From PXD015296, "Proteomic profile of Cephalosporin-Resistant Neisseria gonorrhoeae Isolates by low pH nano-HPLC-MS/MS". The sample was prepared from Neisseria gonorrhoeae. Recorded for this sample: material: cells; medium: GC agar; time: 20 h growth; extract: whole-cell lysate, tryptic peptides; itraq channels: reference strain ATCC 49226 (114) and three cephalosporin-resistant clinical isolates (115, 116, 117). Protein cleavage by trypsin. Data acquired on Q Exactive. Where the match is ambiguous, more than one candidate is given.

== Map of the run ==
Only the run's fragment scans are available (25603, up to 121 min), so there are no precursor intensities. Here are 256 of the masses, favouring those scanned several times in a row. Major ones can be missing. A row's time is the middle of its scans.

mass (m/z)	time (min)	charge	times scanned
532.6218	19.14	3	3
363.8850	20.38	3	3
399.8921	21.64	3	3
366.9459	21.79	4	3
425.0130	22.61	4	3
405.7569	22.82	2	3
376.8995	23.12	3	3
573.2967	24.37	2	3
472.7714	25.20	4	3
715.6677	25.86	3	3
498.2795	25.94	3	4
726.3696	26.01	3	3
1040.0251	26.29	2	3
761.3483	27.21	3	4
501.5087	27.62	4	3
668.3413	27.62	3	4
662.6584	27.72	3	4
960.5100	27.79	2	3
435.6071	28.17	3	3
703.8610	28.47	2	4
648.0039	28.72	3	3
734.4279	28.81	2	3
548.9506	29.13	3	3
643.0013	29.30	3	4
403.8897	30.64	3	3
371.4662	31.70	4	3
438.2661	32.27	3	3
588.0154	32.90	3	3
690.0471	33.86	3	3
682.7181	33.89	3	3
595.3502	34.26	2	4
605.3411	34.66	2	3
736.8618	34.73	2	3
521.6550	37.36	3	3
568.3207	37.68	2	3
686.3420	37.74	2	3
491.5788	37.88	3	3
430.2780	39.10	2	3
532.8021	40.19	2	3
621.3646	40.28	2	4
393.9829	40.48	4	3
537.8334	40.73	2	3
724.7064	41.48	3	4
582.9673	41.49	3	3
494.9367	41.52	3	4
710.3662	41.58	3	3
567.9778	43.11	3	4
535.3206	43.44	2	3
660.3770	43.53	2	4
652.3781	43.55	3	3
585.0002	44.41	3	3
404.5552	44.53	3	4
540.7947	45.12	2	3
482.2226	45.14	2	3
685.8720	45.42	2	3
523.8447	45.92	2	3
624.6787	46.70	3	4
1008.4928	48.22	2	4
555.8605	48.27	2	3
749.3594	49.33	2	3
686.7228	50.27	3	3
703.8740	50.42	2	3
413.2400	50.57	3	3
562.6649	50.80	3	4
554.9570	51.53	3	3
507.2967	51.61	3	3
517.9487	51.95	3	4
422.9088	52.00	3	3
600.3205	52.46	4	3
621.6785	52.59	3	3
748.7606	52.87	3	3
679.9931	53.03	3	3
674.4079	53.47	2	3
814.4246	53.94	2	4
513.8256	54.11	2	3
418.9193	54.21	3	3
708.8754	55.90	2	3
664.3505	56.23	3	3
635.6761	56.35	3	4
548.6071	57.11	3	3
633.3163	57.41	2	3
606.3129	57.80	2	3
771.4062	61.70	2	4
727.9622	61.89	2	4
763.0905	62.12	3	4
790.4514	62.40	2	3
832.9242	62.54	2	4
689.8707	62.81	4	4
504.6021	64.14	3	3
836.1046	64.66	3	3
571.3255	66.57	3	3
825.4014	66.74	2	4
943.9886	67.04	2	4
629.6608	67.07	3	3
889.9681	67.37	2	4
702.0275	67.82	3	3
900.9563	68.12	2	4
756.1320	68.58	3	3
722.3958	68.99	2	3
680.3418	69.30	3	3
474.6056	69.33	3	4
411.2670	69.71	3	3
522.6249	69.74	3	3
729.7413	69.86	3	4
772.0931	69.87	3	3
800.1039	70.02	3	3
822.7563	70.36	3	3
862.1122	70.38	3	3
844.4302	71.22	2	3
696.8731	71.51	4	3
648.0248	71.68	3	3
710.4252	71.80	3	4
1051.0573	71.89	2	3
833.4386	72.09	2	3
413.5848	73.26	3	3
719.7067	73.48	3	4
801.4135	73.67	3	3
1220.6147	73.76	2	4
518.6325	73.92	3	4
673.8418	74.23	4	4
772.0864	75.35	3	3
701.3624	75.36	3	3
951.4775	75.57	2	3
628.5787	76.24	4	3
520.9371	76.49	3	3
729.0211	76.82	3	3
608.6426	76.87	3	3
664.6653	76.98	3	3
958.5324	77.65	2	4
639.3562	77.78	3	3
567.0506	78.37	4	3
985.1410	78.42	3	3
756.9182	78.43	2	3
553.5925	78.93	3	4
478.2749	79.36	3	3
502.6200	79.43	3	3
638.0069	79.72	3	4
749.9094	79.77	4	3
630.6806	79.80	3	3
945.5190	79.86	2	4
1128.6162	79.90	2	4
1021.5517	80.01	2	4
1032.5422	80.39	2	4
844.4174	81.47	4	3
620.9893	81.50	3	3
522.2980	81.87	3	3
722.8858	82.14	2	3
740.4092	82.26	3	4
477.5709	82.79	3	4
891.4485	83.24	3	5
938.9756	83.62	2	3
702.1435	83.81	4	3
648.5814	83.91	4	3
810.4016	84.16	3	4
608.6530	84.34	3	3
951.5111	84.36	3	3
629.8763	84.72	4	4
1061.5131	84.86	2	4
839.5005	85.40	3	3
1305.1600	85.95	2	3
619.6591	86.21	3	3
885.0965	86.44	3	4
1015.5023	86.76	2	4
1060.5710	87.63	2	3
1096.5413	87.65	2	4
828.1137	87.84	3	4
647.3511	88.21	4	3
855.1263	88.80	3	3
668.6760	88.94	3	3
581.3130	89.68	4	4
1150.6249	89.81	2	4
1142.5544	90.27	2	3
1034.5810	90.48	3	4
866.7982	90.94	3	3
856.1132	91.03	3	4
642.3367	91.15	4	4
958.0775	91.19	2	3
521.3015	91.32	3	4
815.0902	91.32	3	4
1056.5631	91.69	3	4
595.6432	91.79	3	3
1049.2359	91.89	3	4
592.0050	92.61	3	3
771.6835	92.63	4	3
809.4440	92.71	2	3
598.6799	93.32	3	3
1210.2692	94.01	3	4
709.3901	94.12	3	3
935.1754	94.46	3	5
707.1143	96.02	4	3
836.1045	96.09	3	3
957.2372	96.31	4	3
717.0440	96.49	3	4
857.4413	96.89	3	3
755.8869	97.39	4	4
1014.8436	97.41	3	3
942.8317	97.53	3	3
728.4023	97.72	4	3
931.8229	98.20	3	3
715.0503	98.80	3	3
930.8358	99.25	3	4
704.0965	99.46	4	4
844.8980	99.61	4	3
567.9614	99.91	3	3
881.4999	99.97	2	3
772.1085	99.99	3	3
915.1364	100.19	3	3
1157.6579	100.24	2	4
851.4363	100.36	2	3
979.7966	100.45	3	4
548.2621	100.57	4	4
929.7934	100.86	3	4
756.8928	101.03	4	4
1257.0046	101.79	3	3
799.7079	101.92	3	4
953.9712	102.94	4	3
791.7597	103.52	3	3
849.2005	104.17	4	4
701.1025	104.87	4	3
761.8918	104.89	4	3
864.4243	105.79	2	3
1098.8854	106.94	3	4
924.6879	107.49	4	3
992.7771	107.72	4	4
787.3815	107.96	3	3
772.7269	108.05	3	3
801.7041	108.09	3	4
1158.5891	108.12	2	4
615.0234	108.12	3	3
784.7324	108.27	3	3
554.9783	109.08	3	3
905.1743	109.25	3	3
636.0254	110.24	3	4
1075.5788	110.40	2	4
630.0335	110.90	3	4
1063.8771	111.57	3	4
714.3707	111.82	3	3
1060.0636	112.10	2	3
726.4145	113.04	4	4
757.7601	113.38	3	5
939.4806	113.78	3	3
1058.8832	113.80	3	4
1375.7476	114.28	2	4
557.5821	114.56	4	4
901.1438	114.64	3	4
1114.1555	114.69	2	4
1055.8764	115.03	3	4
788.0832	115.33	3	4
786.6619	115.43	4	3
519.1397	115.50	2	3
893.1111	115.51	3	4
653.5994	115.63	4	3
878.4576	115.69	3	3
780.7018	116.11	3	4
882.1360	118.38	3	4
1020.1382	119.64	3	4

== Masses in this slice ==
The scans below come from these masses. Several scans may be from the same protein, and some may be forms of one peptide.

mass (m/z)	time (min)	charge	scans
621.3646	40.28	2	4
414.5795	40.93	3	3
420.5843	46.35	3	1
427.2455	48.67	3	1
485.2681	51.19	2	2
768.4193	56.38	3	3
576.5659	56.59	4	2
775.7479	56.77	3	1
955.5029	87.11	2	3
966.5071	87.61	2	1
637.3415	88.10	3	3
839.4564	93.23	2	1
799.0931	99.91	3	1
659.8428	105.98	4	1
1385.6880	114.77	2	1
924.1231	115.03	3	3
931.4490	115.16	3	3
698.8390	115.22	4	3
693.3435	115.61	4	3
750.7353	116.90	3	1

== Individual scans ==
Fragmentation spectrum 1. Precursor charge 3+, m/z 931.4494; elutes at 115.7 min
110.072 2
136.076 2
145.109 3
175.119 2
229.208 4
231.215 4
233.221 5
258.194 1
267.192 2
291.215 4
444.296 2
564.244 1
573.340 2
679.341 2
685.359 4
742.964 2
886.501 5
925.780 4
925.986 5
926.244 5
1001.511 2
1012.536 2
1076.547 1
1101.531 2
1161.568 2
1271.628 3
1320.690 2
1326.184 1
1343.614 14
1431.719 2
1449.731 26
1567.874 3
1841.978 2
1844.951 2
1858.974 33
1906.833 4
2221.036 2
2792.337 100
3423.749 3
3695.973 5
Explained peaks: 175.119 y1 +R, 444.296 y4 +VLG, 573.340 y5 +E, 886.501 y8 +AIE, 1320.690 y11 +RYD, 1449.731 y12 +E, 258.194 b1 +(itraq4)-L, 679.341 b4 +YEE, 1343.614 b10, 1906.833 b14, 685.359 y6-NH3, 1431.719 y12-H2O, 925.780 prec-NH3³⁺, 2792.337 prec, 564.244 internal-DERY, 136.076 immonium Y, 145.109 intact tag
Candidate: (itraq4)-LYEEIGEEVDERYDAIEEVLGR and a sodium ion in place of a proton (+21.982 Da), position not fixed by the fragments (confidence 40%) / anything else (confidence 60%)

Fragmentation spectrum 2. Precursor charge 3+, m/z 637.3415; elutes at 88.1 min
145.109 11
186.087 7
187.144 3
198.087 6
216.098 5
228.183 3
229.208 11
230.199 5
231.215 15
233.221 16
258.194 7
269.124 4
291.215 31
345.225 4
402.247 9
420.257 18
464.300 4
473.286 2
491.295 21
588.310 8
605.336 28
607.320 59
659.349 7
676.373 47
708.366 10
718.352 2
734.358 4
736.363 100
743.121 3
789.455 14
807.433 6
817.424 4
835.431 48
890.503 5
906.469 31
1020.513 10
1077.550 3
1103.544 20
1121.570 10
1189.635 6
Explained peaks: 291.215 y1 +K(itraq4), 420.257 y2 +E, 491.295 y3 +A, 605.336 y4 +N, 676.373 y5 +A, 789.455 y6 +L, 890.503 y7 +T, 258.194 b1 +(itraq4)-I, 345.225 b2 +S, 607.320 b4 +FD, 736.363 b5 +E, 835.431 b6 +V, 906.469 b7 +A, 1020.513 b8 +N, 402.247 y2-H2O, 473.286 y3-H2O, 588.310 y4-NH3, 659.349 y5-NH3, 718.352 b5-H2O, 817.424 b6-H2O, 1103.544 b9-H2O, 230.199 a1, 464.300 a3, 708.366 a5, 807.433 a6, 186.087 internal-AN, 198.087 internal-NT-H2O, 216.098 internal-NT, 145.109 intact tag
Candidate: (itraq4)-ISFDEVANTLANAEK(itraq4) (confidence 99%)

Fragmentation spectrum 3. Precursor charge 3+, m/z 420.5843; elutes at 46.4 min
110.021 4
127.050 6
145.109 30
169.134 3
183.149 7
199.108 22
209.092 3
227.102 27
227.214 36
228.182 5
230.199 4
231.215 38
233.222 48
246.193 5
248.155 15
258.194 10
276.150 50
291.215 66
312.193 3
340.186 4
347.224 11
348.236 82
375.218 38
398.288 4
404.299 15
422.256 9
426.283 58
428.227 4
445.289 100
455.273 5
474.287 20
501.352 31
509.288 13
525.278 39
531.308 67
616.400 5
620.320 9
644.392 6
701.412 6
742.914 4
Explained peaks: 291.215 y1 +K(itraq4), 348.236 y2 +G, 445.289 y3 +P, 276.150 b1 +(itraq4)-M, 375.218 b2 +V, 474.287 b3 +V, 531.308 b4 +G, 644.392 b5 +L, 701.412 b6 +G, 248.155 a1, 347.224 a2, 616.400 a5, 145.109 intact tag
Candidate: (itraq4)-MVVGLGNPGK(itraq4) (confidence 99%)

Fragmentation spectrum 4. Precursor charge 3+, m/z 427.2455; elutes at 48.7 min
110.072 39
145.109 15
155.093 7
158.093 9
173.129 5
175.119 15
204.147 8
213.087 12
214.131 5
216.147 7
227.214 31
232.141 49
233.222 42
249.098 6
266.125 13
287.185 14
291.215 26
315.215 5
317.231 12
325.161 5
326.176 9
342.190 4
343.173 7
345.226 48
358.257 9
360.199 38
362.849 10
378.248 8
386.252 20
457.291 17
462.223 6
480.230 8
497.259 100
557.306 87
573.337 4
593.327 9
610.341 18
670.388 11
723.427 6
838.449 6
Explained peaks: 175.119 y1 +R, 360.199 y3 +QG, 497.259 y4 +H, 610.341 y5 +I, 723.427 y6 +L, 838.449 y7 +D, 232.141 b1 +(itraq4)-S, 345.226 b2 +I, 557.306 b4 +PD, 670.388 b5 +L, 158.093 y1-NH3, 214.131 y2-H2O, 342.190 y3-H2O, 343.173 y3-NH3, 480.230 y4-NH3, 204.147 a1, 317.231 a2, 213.087 internal-PD, 266.125 internal-HQ, 110.072 immonium H, 145.109 intact tag
Candidate: (itraq4)-SIPDLIHQGR (confidence 99%)

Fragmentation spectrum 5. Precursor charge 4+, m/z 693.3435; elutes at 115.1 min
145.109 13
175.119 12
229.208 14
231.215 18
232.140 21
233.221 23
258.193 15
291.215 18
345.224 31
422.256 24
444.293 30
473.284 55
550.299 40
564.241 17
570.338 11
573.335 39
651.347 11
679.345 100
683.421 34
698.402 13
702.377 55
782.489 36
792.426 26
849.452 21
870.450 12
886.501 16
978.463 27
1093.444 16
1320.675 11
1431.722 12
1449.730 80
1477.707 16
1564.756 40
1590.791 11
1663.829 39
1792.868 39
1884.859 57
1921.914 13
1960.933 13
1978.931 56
Explained peaks: 175.119 y1 +R, 232.140 y2 +G, 345.224 y3 +L, 444.293 y4 +V, 573.335 y5 +E, 702.377 y6 +E, 886.501 y8 +AI, 1449.730 y12, 1564.756 y13 +D, 1663.829 y14 +V, 1792.868 y15 +E, 1921.914 y16 +E, 1978.931 y17 +G, 258.193 b1 +(itraq4)-L, 550.299 b3 +YE, 679.345 b4 +E, 792.426 b5 +I, 849.452 b6 +G, 1884.859 b14, 1431.722 y12-H2O, 1960.933 y17-H2O, 651.347 a4, 564.241 internal-DERY, 145.109 intact tag
Candidate: (itraq4)-LYEEIGEEVDERYDAIEEVLGR (confidence 99%)

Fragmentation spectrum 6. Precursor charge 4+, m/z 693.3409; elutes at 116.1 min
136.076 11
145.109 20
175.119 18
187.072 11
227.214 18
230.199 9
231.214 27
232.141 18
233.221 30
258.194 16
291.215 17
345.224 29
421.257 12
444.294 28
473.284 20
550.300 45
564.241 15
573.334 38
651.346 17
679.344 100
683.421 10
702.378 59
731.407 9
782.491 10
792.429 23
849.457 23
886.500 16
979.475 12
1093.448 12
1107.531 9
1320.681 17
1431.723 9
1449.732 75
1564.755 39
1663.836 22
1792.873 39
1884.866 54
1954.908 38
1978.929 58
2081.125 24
Same precursor as scan 5. The peaks in common include that scan's y5, y6, y8, y12, y13, y14, y15 and y17.
Explained peaks: 175.119 y1 +R, 232.141 y2 +G, 345.224 y3 +L, 444.294 y4 +V, 573.334 y5 +E, 702.378 y6 +E, 886.500 y8 +AI, 1320.681 y11 +RYD, 1449.732 y12 +E, 1564.755 y13 +D, 1663.836 y14 +V, 1792.873 y15 +E, 1978.929 y17 +GE, 258.194 b1 +(itraq4)-L, 421.257 b2 +Y, 550.300 b3 +E, 679.344 b4 +E, 792.429 b5 +I, 1107.531 b8 +GEE, 1884.866 b14, 1431.723 y12-H2O, 230.199 a1, 651.346 a4, 187.072 internal-GE, 564.241 internal-DERY, 136.076 immonium Y, 145.109 intact tag
Candidate: (itraq4)-LYEEIGEEVDERYDAIEEVLGR (confidence 99%)

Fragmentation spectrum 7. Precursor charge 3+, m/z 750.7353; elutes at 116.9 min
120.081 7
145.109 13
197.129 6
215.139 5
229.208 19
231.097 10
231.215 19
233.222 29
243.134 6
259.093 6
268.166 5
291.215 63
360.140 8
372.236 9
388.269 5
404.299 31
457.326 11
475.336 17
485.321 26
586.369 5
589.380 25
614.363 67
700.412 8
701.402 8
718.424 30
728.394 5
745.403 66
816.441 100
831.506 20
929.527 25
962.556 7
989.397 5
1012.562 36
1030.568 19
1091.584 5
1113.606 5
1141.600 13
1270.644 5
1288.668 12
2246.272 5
Explained peaks: 291.215 y1 +K(itraq4), 404.299 y2 +L, 475.336 y3 +A, 589.380 y4 +N, 718.424 y5 +E, 831.506 y6 +L, 962.556 y7 +M, 1091.584 y8 +E, 372.236 b2 +(itraq4)-LN, 485.321 b3 +L, 614.363 b4 +E, 745.403 b5 +M, 816.441 b6 +A, 929.527 b7 +L, 1030.568 b8 +T, 1288.668 b10 +EE, 700.412 y5-H2O, 701.402 y5-NH3, 1012.562 b8-H2O, 1141.600 b9-H2O, 1270.644 b10-H2O, 457.326 a3, 586.369 a4, 197.129 internal-LT-H2O, 215.139 internal-LT, 231.097 internal-TE, 243.134 internal-LE, 259.093 internal-EE, 360.140 internal-TEE, 145.109 intact tag
Candidate: (itraq4)-LNLEMALTEEMLENALK(itraq4) (confidence 99%)

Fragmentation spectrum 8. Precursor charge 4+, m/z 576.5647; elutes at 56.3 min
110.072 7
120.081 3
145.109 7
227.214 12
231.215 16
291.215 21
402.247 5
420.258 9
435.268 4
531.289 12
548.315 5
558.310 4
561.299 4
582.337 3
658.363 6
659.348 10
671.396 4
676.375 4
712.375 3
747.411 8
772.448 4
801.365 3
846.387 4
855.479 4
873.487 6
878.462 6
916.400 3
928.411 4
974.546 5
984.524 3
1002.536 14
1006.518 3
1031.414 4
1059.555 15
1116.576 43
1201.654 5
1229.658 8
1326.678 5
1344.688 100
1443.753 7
Explained peaks: 291.215 y1 +K(itraq4), 420.258 y2 +E, 548.315 y3 +Q, 676.375 y4 +Q, 747.411 y5 +A, 558.310 b3 +(itraq4)-RQE, 671.396 b4 +I, 772.448 b5 +T, 873.487 b6 +T, 1002.536 b7 +E, 1059.555 b8 +G, 1116.576 b9 +G, 1229.658 b10 +L, 1344.688 b11 +D, 1443.753 b12 +V, 402.247 y2-H2O, 531.289 y3-NH3, 658.363 y4-H2O, 659.348 y4-NH3, 855.479 b6-H2O, 984.524 b7-H2O, 1326.678 b11-H2O, 145.109 intact tag
Candidate: (itraq4)-RQEITTEGGLDVLAQQEK(itraq4) (confidence 99%)

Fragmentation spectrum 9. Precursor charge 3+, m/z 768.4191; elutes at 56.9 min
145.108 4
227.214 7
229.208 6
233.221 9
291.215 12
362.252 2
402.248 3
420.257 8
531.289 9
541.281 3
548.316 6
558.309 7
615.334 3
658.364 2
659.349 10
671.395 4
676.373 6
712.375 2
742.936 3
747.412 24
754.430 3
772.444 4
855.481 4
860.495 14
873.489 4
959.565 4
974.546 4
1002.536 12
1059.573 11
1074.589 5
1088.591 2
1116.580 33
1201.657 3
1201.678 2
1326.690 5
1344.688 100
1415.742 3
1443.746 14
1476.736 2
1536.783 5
Same neutral mass as scan 8, in a different charge state. Recurring here: scan 8's b9, b11, b12, y1, y2, y3, y4 and y5.
Explained peaks: 291.215 y1 +K(itraq4), 420.257 y2 +E, 548.316 y3 +Q, 676.373 y4 +Q, 747.412 y5 +A, 860.495 y6 +L, 959.565 y7 +V, 1074.589 y8 +D, 558.309 b3 +(itraq4)-RQE, 671.395 b4 +I, 772.444 b5 +T, 873.489 b6 +T, 1002.536 b7 +E, 1116.580 b9 +GG, 615.334 b10²⁺ +L, 1344.688 b11 +D, 1443.746 b12 +V, 402.248 y2-H2O, 531.289 y3-NH3, 658.364 y4-H2O, 659.349 y4-NH3, 541.281 b3-NH3, 754.430 b5-H2O, 855.481 b6-H2O, 145.108 intact tag
Candidate: (itraq4)-RQEITTEGGLDVLAQQEK(itraq4) (confidence 99%)

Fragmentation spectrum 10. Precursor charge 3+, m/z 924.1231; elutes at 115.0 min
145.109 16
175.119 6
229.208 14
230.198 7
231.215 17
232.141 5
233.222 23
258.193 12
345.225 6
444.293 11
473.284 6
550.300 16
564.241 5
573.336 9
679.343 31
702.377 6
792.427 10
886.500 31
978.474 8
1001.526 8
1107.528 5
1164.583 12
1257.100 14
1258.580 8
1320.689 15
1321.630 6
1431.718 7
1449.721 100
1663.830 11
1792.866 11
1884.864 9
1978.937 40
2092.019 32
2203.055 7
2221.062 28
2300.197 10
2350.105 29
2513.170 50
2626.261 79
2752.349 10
The same neutral mass as scan 5, at another charge and at about the same time. Shared peaks include scan 5's y4, y5, y6, y8, y12, y14, y15 and y17.
Explained peaks: 175.119 y1 +R, 232.141 y2 +G, 345.225 y3 +L, 444.293 y4 +V, 573.336 y5 +E, 702.377 y6 +E, 886.500 y8 +AI, 1001.526 y9 +D, 1164.583 y10 +Y, 1320.689 y11 +R, 1449.721 y12 +E, 1663.830 y14 +VD, 1792.866 y15 +E, 1978.937 y17 +GE, 2092.019 y18 +I, 2221.062 y19 +E, 2350.105 y20 +E, 2513.170 y21 +Y, 258.193 b1 +(itraq4)-L, 550.300 b3 +YE, 679.343 b4 +E, 792.427 b5 +I, 1107.528 b8 +GEE, 1321.630 b10 +VD, 1884.864 b14, 1431.718 y12-H2O, 2203.055 y19-H2O, 230.198 a1, 564.241 internal-DERY, 145.109 intact tag
Candidate: (itraq4)-LYEEIGEEVDERYDAIEEVLGR (confidence 99%)

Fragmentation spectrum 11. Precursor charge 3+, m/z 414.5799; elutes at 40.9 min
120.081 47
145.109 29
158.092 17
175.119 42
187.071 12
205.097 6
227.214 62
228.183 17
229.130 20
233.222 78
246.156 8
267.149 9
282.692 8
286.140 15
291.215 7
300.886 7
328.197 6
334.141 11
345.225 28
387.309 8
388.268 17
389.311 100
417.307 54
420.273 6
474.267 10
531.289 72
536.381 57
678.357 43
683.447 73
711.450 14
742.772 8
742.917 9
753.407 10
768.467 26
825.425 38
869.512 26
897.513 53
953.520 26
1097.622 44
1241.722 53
Explained peaks: 175.119 y1 +R, 246.156 y2 +A, 345.225 y3 +V, 474.267 y4 +E, 531.289 y5 +G, 678.357 y6 +F, 825.425 y7 +F, 417.307 b1 +(itraq4)-K(itraq4), 282.692 b2²⁺ +F, 711.450 b3 +F, 768.467 b4 +G, 897.513 b5 +E, 158.092 y1-NH3, 229.130 y2-NH3, 328.197 y3-NH3, 389.311 a1, 536.381 a2, 683.447 a3, 869.512 a5, 1241.722 prec, 187.071 internal-GE, 205.097 internal-FG, 286.140 internal-GEV, 334.141 internal-FGE, 120.081 immonium F, 145.109 intact tag
Candidate: (itraq4)-K(itraq4)FFGEVAR (confidence 99%)

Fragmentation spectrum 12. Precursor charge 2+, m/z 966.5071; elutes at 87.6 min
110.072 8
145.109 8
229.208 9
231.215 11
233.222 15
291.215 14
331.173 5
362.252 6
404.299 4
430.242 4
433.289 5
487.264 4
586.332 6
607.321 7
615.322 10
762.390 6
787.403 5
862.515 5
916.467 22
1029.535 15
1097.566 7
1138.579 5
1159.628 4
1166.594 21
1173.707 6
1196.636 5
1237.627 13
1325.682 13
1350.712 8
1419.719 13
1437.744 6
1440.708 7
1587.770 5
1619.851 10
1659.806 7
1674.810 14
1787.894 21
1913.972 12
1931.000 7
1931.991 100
Explained peaks: 291.215 y1 +K(itraq4), 1097.566 y9, 1196.636 y10 +V, 1325.682 y11 +E, 1440.708 y12 +D, 1587.770 y13 +F, 1674.810 y14 +S, 607.321 b4, 1419.719 b12, 1931.991 prec, 145.109 intact tag
Candidate: (itraq4)-ISFDEVANTLANAEK(itraq4) with a sodium ion in place of a proton (+21.982 Da); the site is not settled (confidence 90%)

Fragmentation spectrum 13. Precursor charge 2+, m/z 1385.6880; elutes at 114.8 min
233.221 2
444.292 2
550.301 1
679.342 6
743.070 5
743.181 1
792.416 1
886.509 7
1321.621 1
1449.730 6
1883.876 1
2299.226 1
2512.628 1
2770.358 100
The same neutral mass as scan 10, in a different charge state and at about the same time. The peaks in common include that scan's b3, b4, b5, b10, y4, y8 and y12.
Explained peaks: 444.292 y4, 886.509 y8, 1449.730 y12, 550.301 b3 +(itraq4)-LYE, 679.342 b4 +E, 792.416 b5 +I, 1321.621 b10, 2770.358 prec
Candidate: (itraq4)-LYEEIGEEVDERYDAIEEVLGR (confidence 90%)

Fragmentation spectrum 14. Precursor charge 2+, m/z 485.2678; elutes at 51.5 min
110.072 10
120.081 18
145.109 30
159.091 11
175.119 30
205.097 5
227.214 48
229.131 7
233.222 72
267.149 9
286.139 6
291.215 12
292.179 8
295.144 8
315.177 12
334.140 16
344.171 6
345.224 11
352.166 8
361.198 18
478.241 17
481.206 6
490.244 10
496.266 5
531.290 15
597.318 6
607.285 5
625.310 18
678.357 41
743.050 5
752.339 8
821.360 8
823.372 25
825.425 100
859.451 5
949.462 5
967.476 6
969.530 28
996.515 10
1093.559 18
Against scan 11, this peptide measures about 272.20 Da lighter. Shared peaks include scan 11's y1, y3, y5 and y6. Moved by the same mass: scan 11's b4 to 496.266 (b3 here), b5 to 625.310 (b4 here).
Explained peaks: 175.119 y1 +R, 345.224 y3 +VA, 531.290 y5 +GE, 678.357 y6 +F, 292.179 b1 +(itraq4)-F, 496.266 b3 +FG, 625.310 b4 +E, 229.131 y2-NH3, 597.318 a4, 969.530 prec, 286.139 internal-GEV, 334.140 internal-FGE, 120.081 immonium F, 145.109 intact tag
Candidate: (itraq4)-FFGEVAR (confidence 99%)

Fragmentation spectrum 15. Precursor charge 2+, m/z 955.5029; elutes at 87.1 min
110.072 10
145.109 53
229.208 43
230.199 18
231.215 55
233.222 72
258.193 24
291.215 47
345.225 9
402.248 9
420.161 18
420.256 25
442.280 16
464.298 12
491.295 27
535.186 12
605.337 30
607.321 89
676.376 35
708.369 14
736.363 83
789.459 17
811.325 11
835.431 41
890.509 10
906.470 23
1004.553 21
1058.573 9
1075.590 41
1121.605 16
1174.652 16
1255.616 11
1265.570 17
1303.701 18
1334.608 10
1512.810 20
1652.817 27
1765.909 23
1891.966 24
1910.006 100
The same neutral mass as scan 2, in a different charge state. The peaks in common include that scan's b7, y1, y2, y3, y4, y5, y6 and y7.
Explained peaks: 291.215 y1 +K(itraq4), 420.256 y2 +E, 491.295 y3 +A, 605.337 y4 +N, 676.376 y5 +A, 789.459 y6 +L, 890.509 y7 +T, 1004.553 y8 +N, 1075.590 y9 +A, 1174.652 y10 +V, 1303.701 y11 +E, 1652.817 y14 +SFD, 258.193 b1 +(itraq4)-I, 345.225 b2 +S, 607.321 b4 +FD, 736.363 b5 +E, 835.431 b6 +V, 906.470 b7 +A, 402.248 y2-H2O, 230.199 a1, 464.298 a3, 708.369 a5, 1910.006 prec, 145.109 intact tag
Candidate: (itraq4)-ISFDEVANTLANAEK(itraq4) (confidence 90%)

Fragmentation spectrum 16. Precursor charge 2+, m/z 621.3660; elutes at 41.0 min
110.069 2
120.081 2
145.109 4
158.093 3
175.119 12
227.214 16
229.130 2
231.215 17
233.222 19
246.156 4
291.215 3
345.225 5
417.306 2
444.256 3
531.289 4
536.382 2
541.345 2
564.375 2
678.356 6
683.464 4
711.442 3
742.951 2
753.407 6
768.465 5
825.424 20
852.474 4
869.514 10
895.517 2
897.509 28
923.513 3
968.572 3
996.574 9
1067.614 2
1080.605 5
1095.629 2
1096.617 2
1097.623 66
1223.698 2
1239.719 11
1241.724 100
The same neutral mass as scan 11, in a different charge state and at about the same time. The peaks in common include that scan's b4, b5, y1, y2, y3, y5, y6 and y7.
Explained peaks: 175.119 y1 +R, 246.156 y2 +A, 345.225 y3 +V, 531.289 y5 +GE, 678.356 y6 +F, 825.424 y7 +F, 417.306 b1 +(itraq4)-K(itraq4), 564.375 b2 +F, 711.442 b3 +F, 768.465 b4 +G, 897.509 b5 +E, 996.574 b6 +V, 1067.614 b7 +A, 158.093 y1-NH3, 229.130 y2-NH3, 536.382 a2, 869.514 a5, 1241.724 prec, 120.081 immonium F, 145.109 intact tag
Candidate: (itraq4)-K(itraq4)FFGEVAR (confidence 99%)

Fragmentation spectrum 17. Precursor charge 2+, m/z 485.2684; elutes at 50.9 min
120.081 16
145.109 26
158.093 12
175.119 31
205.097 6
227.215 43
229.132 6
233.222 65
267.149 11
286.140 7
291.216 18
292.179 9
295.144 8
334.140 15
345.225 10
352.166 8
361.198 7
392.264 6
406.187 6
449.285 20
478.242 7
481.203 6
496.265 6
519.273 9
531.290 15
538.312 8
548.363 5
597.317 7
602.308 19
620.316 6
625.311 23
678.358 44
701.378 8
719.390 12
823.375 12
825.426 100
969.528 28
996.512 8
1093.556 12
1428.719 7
Same precursor as scan 14. Recurring here: that scan's b1, b3, b4, y1, y3, y5 and y6.
Explained peaks: 175.119 y1 +R, 345.225 y3 +VA, 531.290 y5 +GE, 678.358 y6 +F, 292.179 b1 +(itraq4)-F, 496.265 b3 +FG, 625.311 b4 +E, 158.093 y1-NH3, 229.132 y2-NH3, 597.317 a4, 969.528 prec, 286.140 internal-GEV, 334.140 internal-FGE, 120.081 immonium F, 145.109 intact tag
Candidate: (itraq4)-FFGEVAR (confidence 99%)

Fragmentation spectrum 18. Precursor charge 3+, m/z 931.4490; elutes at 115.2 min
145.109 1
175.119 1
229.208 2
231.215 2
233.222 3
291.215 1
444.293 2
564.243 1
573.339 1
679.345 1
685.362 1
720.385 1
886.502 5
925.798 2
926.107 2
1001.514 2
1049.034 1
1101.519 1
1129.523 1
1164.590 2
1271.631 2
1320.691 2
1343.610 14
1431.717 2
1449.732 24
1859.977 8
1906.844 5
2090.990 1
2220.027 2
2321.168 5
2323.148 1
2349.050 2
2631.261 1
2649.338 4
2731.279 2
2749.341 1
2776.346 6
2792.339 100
Compared with scan 13, the neutral mass is about 21.96 Da heavier. Shared peaks include scan 13's b4, y4, y8 and y12. Moved by the same mass: scan 13's b10 to 1343.610.
Explained peaks: 175.119 y1 +R, 444.293 y4 +VLG, 573.339 y5 +E, 886.502 y8 +AIE, 1164.590 y10 +YD, 1320.691 y11 +R, 1449.732 y12 +E, 679.345 b4, 1129.523 b8, 1343.610 b10 +VD, 1906.844 b14, 2220.027 b17 +AIE, 2349.050 b18 +E, 1431.717 y12-H2O, 1101.519 a8, 2792.339 prec, 564.243 internal-DERY, 145.109 intact tag
Candidate: (itraq4)-LYEEIGEEVDERYDAIEEVLGR, carrying a sodium ion in place of a proton (+21.982 Da) at an undetermined site (confidence 90%)

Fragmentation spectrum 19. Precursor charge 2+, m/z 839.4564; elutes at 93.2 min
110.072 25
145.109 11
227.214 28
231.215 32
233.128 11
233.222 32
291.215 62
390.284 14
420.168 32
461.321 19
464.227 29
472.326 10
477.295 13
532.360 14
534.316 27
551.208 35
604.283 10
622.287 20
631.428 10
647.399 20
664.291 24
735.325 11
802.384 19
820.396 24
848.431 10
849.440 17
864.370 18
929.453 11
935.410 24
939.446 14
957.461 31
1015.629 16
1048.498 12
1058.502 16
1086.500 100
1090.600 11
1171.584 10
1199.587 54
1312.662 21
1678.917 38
Explained peaks: nothing assigned
Candidate: no confident match
A peptide near this m/z would explain some peaks: (itraq4)-C(cam)DMIAEAIVAAVK(itraq4), 2+, precursor 839.96. Ions: 291.215 y1, 390.284 y2, 420.168 b2, 461.321 y3, 532.360 y4, 551.208 b3, 631.428 y5, 664.291 b4, 735.325 b5, 864.370 b6, 935.410 b7, 1015.629 y9, 1048.498 b8

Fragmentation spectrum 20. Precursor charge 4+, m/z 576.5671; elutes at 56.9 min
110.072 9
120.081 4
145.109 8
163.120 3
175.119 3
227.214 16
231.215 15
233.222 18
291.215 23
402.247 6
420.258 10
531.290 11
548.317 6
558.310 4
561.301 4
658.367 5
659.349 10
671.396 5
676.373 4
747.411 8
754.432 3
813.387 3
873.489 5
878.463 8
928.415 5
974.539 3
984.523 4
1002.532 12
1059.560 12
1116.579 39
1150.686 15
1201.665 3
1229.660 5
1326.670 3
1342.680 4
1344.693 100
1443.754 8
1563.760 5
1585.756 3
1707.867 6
The same neutral mass as scan 9, at another charge and at about the same time. Recurring here: that scan's b9, b11, b12, y1, y2, y3, y4 and y5.
Explained peaks: 291.215 y1 +K(itraq4), 420.258 y2 +E, 548.317 y3 +Q, 676.373 y4 +Q, 747.411 y5 +A, 558.310 b3 +(itraq4)-RQE, 671.396 b4 +I, 873.489 b6 +TT, 1002.532 b7 +E, 1059.560 b8 +G, 1116.579 b9 +G, 1229.660 b10 +L, 1344.693 b11 +D, 1443.754 b12 +V, 878.463 b15²⁺ +LAQ, 402.247 y2-H2O, 531.290 y3-NH3, 658.367 y4-H2O, 659.349 y4-NH3, 754.432 b5-H2O, 984.523 b7-H2O, 1326.670 b11-H2O, 974.539 a7, 1201.665 a10, 145.109 intact tag
Candidate: (itraq4)-RQEITTEGGLDVLAQQEK(itraq4) (confidence 99%)

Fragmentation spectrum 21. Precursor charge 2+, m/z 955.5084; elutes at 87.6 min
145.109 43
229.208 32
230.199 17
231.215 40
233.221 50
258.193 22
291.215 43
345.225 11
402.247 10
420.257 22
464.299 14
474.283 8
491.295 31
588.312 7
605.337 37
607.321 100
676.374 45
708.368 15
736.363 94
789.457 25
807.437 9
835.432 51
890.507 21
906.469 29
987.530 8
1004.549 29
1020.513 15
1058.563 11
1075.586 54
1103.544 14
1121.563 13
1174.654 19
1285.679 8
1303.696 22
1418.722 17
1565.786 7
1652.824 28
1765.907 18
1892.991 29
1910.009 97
The same neutral mass as scan 2, in a different charge state and at about the same time. The peaks in common include scan 2's b8, y1, y2, y3, y4, y5, y6 and y7.
Explained peaks: 291.215 y1 +K(itraq4), 420.257 y2 +E, 491.295 y3 +A, 605.337 y4 +N, 676.374 y5 +A, 789.457 y6 +L, 890.507 y7 +T, 1004.549 y8 +N, 1075.586 y9 +A, 1174.654 y10 +V, 1303.696 y11 +E, 1418.722 y12 +D, 1565.786 y13 +F, 1652.824 y14 +S, 258.193 b1 +(itraq4)-I, 345.225 b2 +S, 607.321 b4 +FD, 736.363 b5 +E, 835.432 b6 +V, 906.469 b7 +A, 1020.513 b8 +N, 1121.563 b9 +T, 402.247 y2-H2O, 588.312 y4-NH3, 987.530 y8-NH3, 1058.563 y9-NH3, 1285.679 y11-H2O, 474.283 b3-H2O, 1103.544 b9-H2O, 230.199 a1, 464.299 a3, 708.368 a5, 807.437 a6, 1910.009 prec, 145.109 intact tag
Candidate: (itraq4)-ISFDEVANTLANAEK(itraq4) (confidence 99%)

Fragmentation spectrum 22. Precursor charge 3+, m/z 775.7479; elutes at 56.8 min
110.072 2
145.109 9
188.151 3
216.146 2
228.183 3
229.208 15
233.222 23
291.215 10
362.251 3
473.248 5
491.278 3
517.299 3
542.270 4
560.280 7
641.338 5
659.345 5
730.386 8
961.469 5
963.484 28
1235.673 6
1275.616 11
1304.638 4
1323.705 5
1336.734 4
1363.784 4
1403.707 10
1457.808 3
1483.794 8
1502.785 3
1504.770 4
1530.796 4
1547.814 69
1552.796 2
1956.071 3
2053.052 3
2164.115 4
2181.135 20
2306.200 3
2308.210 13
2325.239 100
Explained peaks: 291.215 y1 +K(itraq4), 491.278 y7²⁺, 1323.705 y11, 2325.239 prec, 145.109 intact tag
Candidate: (itraq4)-RQEITTEGGLDVLAQQEK(itraq4) and a sodium ion in place of a proton (+21.982 Da), position not fixed by the fragments (confidence 40%) / anything else (confidence 60%)

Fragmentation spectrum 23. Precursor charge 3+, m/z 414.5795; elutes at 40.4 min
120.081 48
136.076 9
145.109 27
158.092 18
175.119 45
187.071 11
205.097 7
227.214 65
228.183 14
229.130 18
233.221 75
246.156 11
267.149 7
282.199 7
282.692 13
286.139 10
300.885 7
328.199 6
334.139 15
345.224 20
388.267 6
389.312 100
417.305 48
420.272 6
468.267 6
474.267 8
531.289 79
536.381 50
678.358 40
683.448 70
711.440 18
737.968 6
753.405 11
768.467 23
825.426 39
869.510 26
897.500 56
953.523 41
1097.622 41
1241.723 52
The same neutral mass as scan 16, in a different charge state. The peaks in common include that scan's b4, b5, y1, y2, y3, y5, y6 and y7.
Explained peaks: 175.119 y1 +R, 246.156 y2 +A, 345.224 y3 +V, 474.267 y4 +E, 531.289 y5 +G, 678.358 y6 +F, 825.426 y7 +F, 417.305 b1 +(itraq4)-K(itraq4), 282.692 b2²⁺ +F, 711.440 b3 +F, 768.467 b4 +G, 897.500 b5 +E, 158.092 y1-NH3, 229.130 y2-NH3, 328.199 y3-NH3, 389.312 a1, 536.381 a2, 683.448 a3, 869.510 a5, 1241.723 prec, 187.071 internal-GE, 205.097 internal-FG, 286.139 internal-GEV, 334.139 internal-FGE, 120.081 immonium F, 145.109 intact tag
Candidate: (itraq4)-K(itraq4)FFGEVAR (confidence 99%)

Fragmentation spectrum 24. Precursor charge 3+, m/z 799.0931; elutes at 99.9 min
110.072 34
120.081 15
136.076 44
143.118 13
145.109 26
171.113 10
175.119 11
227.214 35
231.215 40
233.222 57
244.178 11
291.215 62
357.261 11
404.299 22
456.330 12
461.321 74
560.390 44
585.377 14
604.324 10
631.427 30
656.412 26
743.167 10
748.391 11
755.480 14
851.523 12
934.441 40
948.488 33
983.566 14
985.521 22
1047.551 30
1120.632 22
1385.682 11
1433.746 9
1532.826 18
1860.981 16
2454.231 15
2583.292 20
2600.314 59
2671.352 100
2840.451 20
Explained peaks: 175.119 y1 +R, 948.488 y9, 1047.551 y10 +V, 604.324 b5, 934.441 b9, 120.081 immonium F, 145.109 intact tag
Candidate: (itraq4)-GTPGFSGADLANLVNEAALFAGR isolated at M+3 (confidence 60%) / anything else (confidence 40%)

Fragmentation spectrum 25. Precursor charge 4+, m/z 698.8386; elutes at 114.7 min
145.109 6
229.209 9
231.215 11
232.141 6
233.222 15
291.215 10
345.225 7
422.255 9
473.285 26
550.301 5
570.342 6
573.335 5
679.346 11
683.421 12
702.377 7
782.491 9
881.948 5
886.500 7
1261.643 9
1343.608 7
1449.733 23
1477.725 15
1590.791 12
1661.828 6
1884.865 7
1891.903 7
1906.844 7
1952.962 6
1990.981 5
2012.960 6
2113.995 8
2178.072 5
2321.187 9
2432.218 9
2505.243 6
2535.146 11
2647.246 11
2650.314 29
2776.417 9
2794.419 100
Explained peaks: 232.141 y2 +GR, 345.225 y3 +L, 573.335 y5 +EV, 702.377 y6 +E, 886.500 y8 +AI, 1449.733 y12, 2113.995 y18, 2535.146 y21 +YEE, 550.301 b3 +(itraq4)-LYE, 679.346 b4 +E, 1343.608 b10, 1906.844 b14, 145.109 intact tag
Candidate: (itraq4)-LYEEIGEEVDERYDAIEEVLGR and a sodium ion in place of a proton (+21.982 Da), position not fixed by the fragments (confidence 40%) / anything else (confidence 60%)

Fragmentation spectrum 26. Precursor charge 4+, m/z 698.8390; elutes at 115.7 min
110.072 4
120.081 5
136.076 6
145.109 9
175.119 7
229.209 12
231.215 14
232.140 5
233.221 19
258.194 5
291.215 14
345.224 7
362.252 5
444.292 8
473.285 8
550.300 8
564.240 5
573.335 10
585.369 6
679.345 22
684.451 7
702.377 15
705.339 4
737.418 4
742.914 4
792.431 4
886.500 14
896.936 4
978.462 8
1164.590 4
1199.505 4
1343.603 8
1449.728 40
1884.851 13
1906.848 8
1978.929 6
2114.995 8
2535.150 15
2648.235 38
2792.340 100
The same neutral mass as scan 18, at another charge. A modification may sit on another residue here, which would move the fragments between the two sites. Shared peaks include scan 18's b10, b14, y1, y4, y5, y8, y10 and y12.
Explained peaks: 175.119 y1 +R, 232.140 y2 +G, 345.224 y3 +L, 444.292 y4 +V, 573.335 y5 +E, 702.377 y6 +E, 886.500 y8 +AI, 1164.590 y10 +YD, 1449.728 y12 +ER, 896.936 y15²⁺ +EVD, 705.339 y18³⁺ +IGE(na), 2535.150 y21 +YEE, 258.194 b1 +(itraq4)-L, 550.300 b3 +YE, 679.345 b4 +E, 792.431 b5 +I, 1343.603 b10, 1906.848 b14, 2792.340 prec, 564.240 internal-DERY, 136.076 immonium Y, 145.109 intact tag
Candidate: (itraq4)-LYEEIGEEVDERYDAIEEVLGR with a sodium ion in place of a proton (+21.982 Da) (unlocalised) (confidence 90%)

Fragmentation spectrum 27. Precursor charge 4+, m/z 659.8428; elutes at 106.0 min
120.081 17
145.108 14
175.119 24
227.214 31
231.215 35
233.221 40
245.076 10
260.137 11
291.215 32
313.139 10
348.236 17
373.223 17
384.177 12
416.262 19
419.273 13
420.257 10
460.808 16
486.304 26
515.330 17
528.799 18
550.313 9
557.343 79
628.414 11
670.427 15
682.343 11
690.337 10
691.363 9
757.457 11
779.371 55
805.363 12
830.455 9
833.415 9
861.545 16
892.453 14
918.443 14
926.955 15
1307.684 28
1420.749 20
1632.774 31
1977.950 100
Explained peaks: 291.215 y1 +K(itraq4), 348.236 y2 +G, 419.273 y3 +A, 550.313 y4 +M, 1632.774 b12, 145.108 intact tag
Candidate: (itraq4)-ALMEWETIDRDQVLEIMAGK(itraq4) (confidence 90%)
Likely co-fragmented peptide: (itraq4)-DIIAILGMDELSDEDK(itraq4)LAVMR, 4+, precursor 659.60. Ions: 175.119 y1, 373.223 b2, 486.304 b3, 557.343 b4, 670.427 b5, 861.545 y6, 1420.749 y11

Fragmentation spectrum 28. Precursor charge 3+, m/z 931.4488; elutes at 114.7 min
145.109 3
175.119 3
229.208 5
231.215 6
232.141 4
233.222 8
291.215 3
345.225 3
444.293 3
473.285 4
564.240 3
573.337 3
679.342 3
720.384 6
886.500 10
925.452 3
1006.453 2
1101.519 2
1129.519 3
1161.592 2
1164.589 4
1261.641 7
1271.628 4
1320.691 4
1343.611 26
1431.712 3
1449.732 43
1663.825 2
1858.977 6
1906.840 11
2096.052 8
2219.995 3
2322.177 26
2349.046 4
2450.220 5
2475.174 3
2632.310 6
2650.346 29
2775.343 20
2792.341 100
The same precursor as scan 18. A modification may sit on another residue here, which would move the fragments between the two sites. The peaks in common include that scan's b18, y1, y4, y5, y8, y10, y11 and y12.
Explained peaks: 175.119 y1 +R, 232.141 y2 +G, 345.225 y3 +L, 444.293 y4 +V, 573.337 y5 +E, 886.500 y8 +AIE, 1164.589 y10 +YD, 1320.691 y11 +R, 1449.732 y12 +E, 1663.825 y14 +VD, 679.342 b4, 1129.519 b8, 1343.611 b10 +VD, 1906.840 b14, 2219.995 b17 +AIE, 2349.046 b18 +E, 1431.712 y12-H2O, 1101.519 a8, 925.452 prec-H2O³⁺, 2792.341 prec, 564.240 internal-DERY, 145.109 intact tag
Candidate: (itraq4)-LYEEIGEEVDERYDAIEEVLGR + a sodium ion in place of a proton (+21.982 Da) (site open) (confidence 90%)

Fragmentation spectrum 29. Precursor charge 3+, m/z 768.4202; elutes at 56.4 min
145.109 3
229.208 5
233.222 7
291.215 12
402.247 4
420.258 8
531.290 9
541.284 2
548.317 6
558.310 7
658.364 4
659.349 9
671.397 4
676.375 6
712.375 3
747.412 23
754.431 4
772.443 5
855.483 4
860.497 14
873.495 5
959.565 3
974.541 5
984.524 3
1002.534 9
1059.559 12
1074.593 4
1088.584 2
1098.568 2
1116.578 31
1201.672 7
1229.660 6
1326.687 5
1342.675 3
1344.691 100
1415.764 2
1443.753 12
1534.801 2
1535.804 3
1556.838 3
The same neutral mass as scan 20, at another charge and at about the same time. The peaks in common include scan 20's b10, b11, b12, y1, y2, y3, y4 and y5.
Explained peaks: 291.215 y1 +K(itraq4), 420.258 y2 +E, 548.317 y3 +Q, 676.375 y4 +Q, 747.412 y5 +A, 860.497 y6 +L, 959.565 y7 +V, 1074.593 y8 +D, 558.310 b3 +(itraq4)-RQE, 671.397 b4 +I, 772.443 b5 +T, 873.495 b6 +T, 1002.534 b7 +E, 1059.559 b8 +G, 1116.578 b9 +G, 1229.660 b10 +L, 1344.691 b11 +D, 1443.753 b12 +V, 1556.838 b13 +L, 402.247 y2-H2O, 531.290 y3-NH3, 658.364 y4-H2O, 659.349 y4-NH3, 541.284 b3-NH3, 754.431 b5-H2O, 855.483 b6-H2O, 984.524 b7-H2O, 1098.568 b9-H2O, 1326.687 b11-H2O, 974.541 a7, 1088.584 a9, 1201.672 a10, 1415.764 a12, 145.109 intact tag
Candidate: (itraq4)-RQEITTEGGLDVLAQQEK(itraq4) (confidence 99%)

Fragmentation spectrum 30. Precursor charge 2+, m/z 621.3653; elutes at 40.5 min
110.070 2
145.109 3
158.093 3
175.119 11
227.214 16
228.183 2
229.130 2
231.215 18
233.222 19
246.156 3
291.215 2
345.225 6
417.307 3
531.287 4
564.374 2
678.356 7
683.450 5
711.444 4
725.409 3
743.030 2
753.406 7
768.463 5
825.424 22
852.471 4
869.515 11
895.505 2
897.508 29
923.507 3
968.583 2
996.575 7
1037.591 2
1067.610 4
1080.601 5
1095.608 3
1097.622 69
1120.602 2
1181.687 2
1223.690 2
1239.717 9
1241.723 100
Same neutral mass as scan 23, at another charge and at about the same time. The peaks in common include scan 23's b4, b5, y1, y2, y3, y5, y6 and y7.
Explained peaks: 175.119 y1 +R, 246.156 y2 +A, 345.225 y3 +V, 531.287 y5 +GE, 678.356 y6 +F, 825.424 y7 +F, 417.307 b1 +(itraq4)-K(itraq4), 564.374 b2 +F, 711.444 b3 +F, 768.463 b4 +G, 897.508 b5 +E, 996.575 b6 +V, 1067.610 b7 +A, 158.093 y1-NH3, 229.130 y2-NH3, 683.450 a3, 869.515 a5, 968.583 a6, 1241.723 prec, 145.109 intact tag
Candidate: (itraq4)-K(itraq4)FFGEVAR (confidence 99%)

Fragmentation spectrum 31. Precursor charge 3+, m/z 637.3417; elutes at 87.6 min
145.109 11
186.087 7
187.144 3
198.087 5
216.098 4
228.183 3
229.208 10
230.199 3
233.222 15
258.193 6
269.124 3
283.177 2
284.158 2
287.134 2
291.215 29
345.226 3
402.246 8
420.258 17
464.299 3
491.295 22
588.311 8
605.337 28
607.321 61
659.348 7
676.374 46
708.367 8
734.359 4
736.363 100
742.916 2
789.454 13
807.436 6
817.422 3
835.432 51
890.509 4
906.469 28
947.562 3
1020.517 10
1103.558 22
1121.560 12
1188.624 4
Same precursor as scan 2. Recurring here: that scan's b8, y1, y2, y3, y4, y5, y6 and y7.
Explained peaks: 291.215 y1 +K(itraq4), 420.258 y2 +E, 491.295 y3 +A, 605.337 y4 +N, 676.374 y5 +A, 789.454 y6 +L, 890.509 y7 +T, 258.193 b1 +(itraq4)-I, 345.226 b2 +S, 607.321 b4 +FD, 736.363 b5 +E, 835.432 b6 +V, 906.469 b7 +A, 1020.517 b8 +N, 1121.560 b9 +T, 402.246 y2-H2O, 588.311 y4-NH3, 659.348 y5-NH3, 817.422 b6-H2O, 1103.558 b9-H2O, 230.199 a1, 464.299 a3, 708.367 a5, 807.436 a6, 186.087 internal-AN, 198.087 internal-NT-H2O, 216.098 internal-NT, 269.124 internal-ANT-H2O, 287.134 internal-ANT, 145.109 intact tag
Candidate: (itraq4)-ISFDEVANTLANAEK(itraq4) (confidence 99%)

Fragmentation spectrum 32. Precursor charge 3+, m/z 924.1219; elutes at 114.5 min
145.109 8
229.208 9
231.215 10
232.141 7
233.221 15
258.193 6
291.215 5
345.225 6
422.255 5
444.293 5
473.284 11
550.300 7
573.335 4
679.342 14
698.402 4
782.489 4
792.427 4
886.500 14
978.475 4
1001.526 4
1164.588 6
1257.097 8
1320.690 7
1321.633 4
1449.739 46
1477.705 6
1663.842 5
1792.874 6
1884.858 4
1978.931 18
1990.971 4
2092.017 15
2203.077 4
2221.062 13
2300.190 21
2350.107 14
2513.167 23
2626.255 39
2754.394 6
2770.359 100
Same neutral mass as scan 5, in a different charge state. Shared peaks include that scan's y3, y4, y5, y8, y12, y14, y15 and y17.
Explained peaks: 232.141 y2 +GR, 345.225 y3 +L, 444.293 y4 +V, 573.335 y5 +E, 886.500 y8 +AIE, 1001.526 y9 +D, 1164.588 y10 +Y, 1320.690 y11 +R, 1449.739 y12 +E, 1663.842 y14 +VD, 1792.874 y15 +E, 1978.931 y17 +GE, 2092.017 y18 +I, 2221.062 y19 +E, 2350.107 y20 +E, 2513.167 y21 +Y, 1257.097 y21²⁺, 258.193 b1 +(itraq4)-L, 550.300 b3 +YE, 679.342 b4 +E, 792.427 b5 +I, 1321.633 b10, 1884.858 b14, 2770.359 prec, 145.109 intact tag
Candidate: (itraq4)-LYEEIGEEVDERYDAIEEVLGR (confidence 99%)

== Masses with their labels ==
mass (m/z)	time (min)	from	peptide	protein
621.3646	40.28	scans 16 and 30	(itraq4)-K(itraq4)FFGEVAR	pth
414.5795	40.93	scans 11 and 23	(itraq4)-K(itraq4)FFGEVAR	pth
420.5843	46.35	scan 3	(itraq4)-MVVGLGNPGK(itraq4)	pth
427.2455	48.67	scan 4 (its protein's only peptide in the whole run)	(itraq4)-SIPDLIHQGR	bioF (rests on one peptide)
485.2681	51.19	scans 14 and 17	(itraq4)-FFGEVAR	pth
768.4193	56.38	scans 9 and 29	(itraq4)-RQEITTEGGLDVLAQQEK(itraq4)	pdxJ
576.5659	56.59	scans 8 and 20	(itraq4)-RQEITTEGGLDVLAQQEK(itraq4)	pdxJ
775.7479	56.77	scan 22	(itraq4)-RQEITTEGGLDVLAQQEK(itraq4) with a sodium ion in place of a proton (+21.982 Da) (unlocalised) (only a guess)	pdxJ, if the peptide is right
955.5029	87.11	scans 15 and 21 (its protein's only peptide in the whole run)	(itraq4)-ISFDEVANTLANAEK(itraq4)	Periplasmic protein (A0AB74EAE3) (rests on one peptide)
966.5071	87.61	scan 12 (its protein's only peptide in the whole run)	(itraq4)-ISFDEVANTLANAEK(itraq4) with a sodium ion in place of a proton (+21.982 Da) (unlocalised)	Periplasmic protein (A0AB74EAE3) (rests on one peptide)
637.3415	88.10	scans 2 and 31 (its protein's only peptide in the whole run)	(itraq4)-ISFDEVANTLANAEK(itraq4)	Periplasmic protein (A0AB74EAE3) (rests on one peptide)
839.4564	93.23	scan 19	unknown	-
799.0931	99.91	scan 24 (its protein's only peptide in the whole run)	(itraq4)-GTPGFSGADLANLVNEAALFAGR isolated at M+3 (uncertain)	ftsH, if the peptide is right (rests on one peptide)
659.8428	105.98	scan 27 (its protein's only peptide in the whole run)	(itraq4)-ALMEWETIDRDQVLEIMAGK(itraq4)	ftsH (rests on one peptide)
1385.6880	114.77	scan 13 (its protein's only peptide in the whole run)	(itraq4)-LYEEIGEEVDERYDAIEEVLGR	farR (rests on one peptide)
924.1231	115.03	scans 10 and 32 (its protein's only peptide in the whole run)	(itraq4)-LYEEIGEEVDERYDAIEEVLGR	farR (rests on one peptide)
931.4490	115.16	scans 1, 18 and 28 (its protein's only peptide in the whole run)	(itraq4)-LYEEIGEEVDERYDAIEEVLGR with a sodium ion in place of a proton (+21.982 Da); the site is not settled	farR (rests on one peptide)
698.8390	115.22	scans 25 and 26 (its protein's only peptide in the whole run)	(itraq4)-LYEEIGEEVDERYDAIEEVLGR and a sodium ion in place of a proton (+21.982 Da), position not fixed by the fragments	farR (rests on one peptide)
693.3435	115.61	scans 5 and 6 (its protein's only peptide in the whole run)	(itraq4)-LYEEIGEEVDERYDAIEEVLGR	farR (rests on one peptide)
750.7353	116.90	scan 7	(itraq4)-LNLEMALTEEMLENALK(itraq4)	pdxJ

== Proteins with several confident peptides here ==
- Scans 3, 11, 14, 16, 17, 23 and 30: 3 peptides of Peptidyl-tRNA hydrolase (pth, Q5F9L4). These scans cover residues 7-16 and 46-53 of its 192 residues.
- Scans 7, 8, 9, 20 and 29: 2 peptides of Pyridoxine 5'-phosphate synthase (pdxJ, Q5F6P1). These scans cover residues 66-82 and 95-112 of its 242 residues. Scan 22 may belong here too.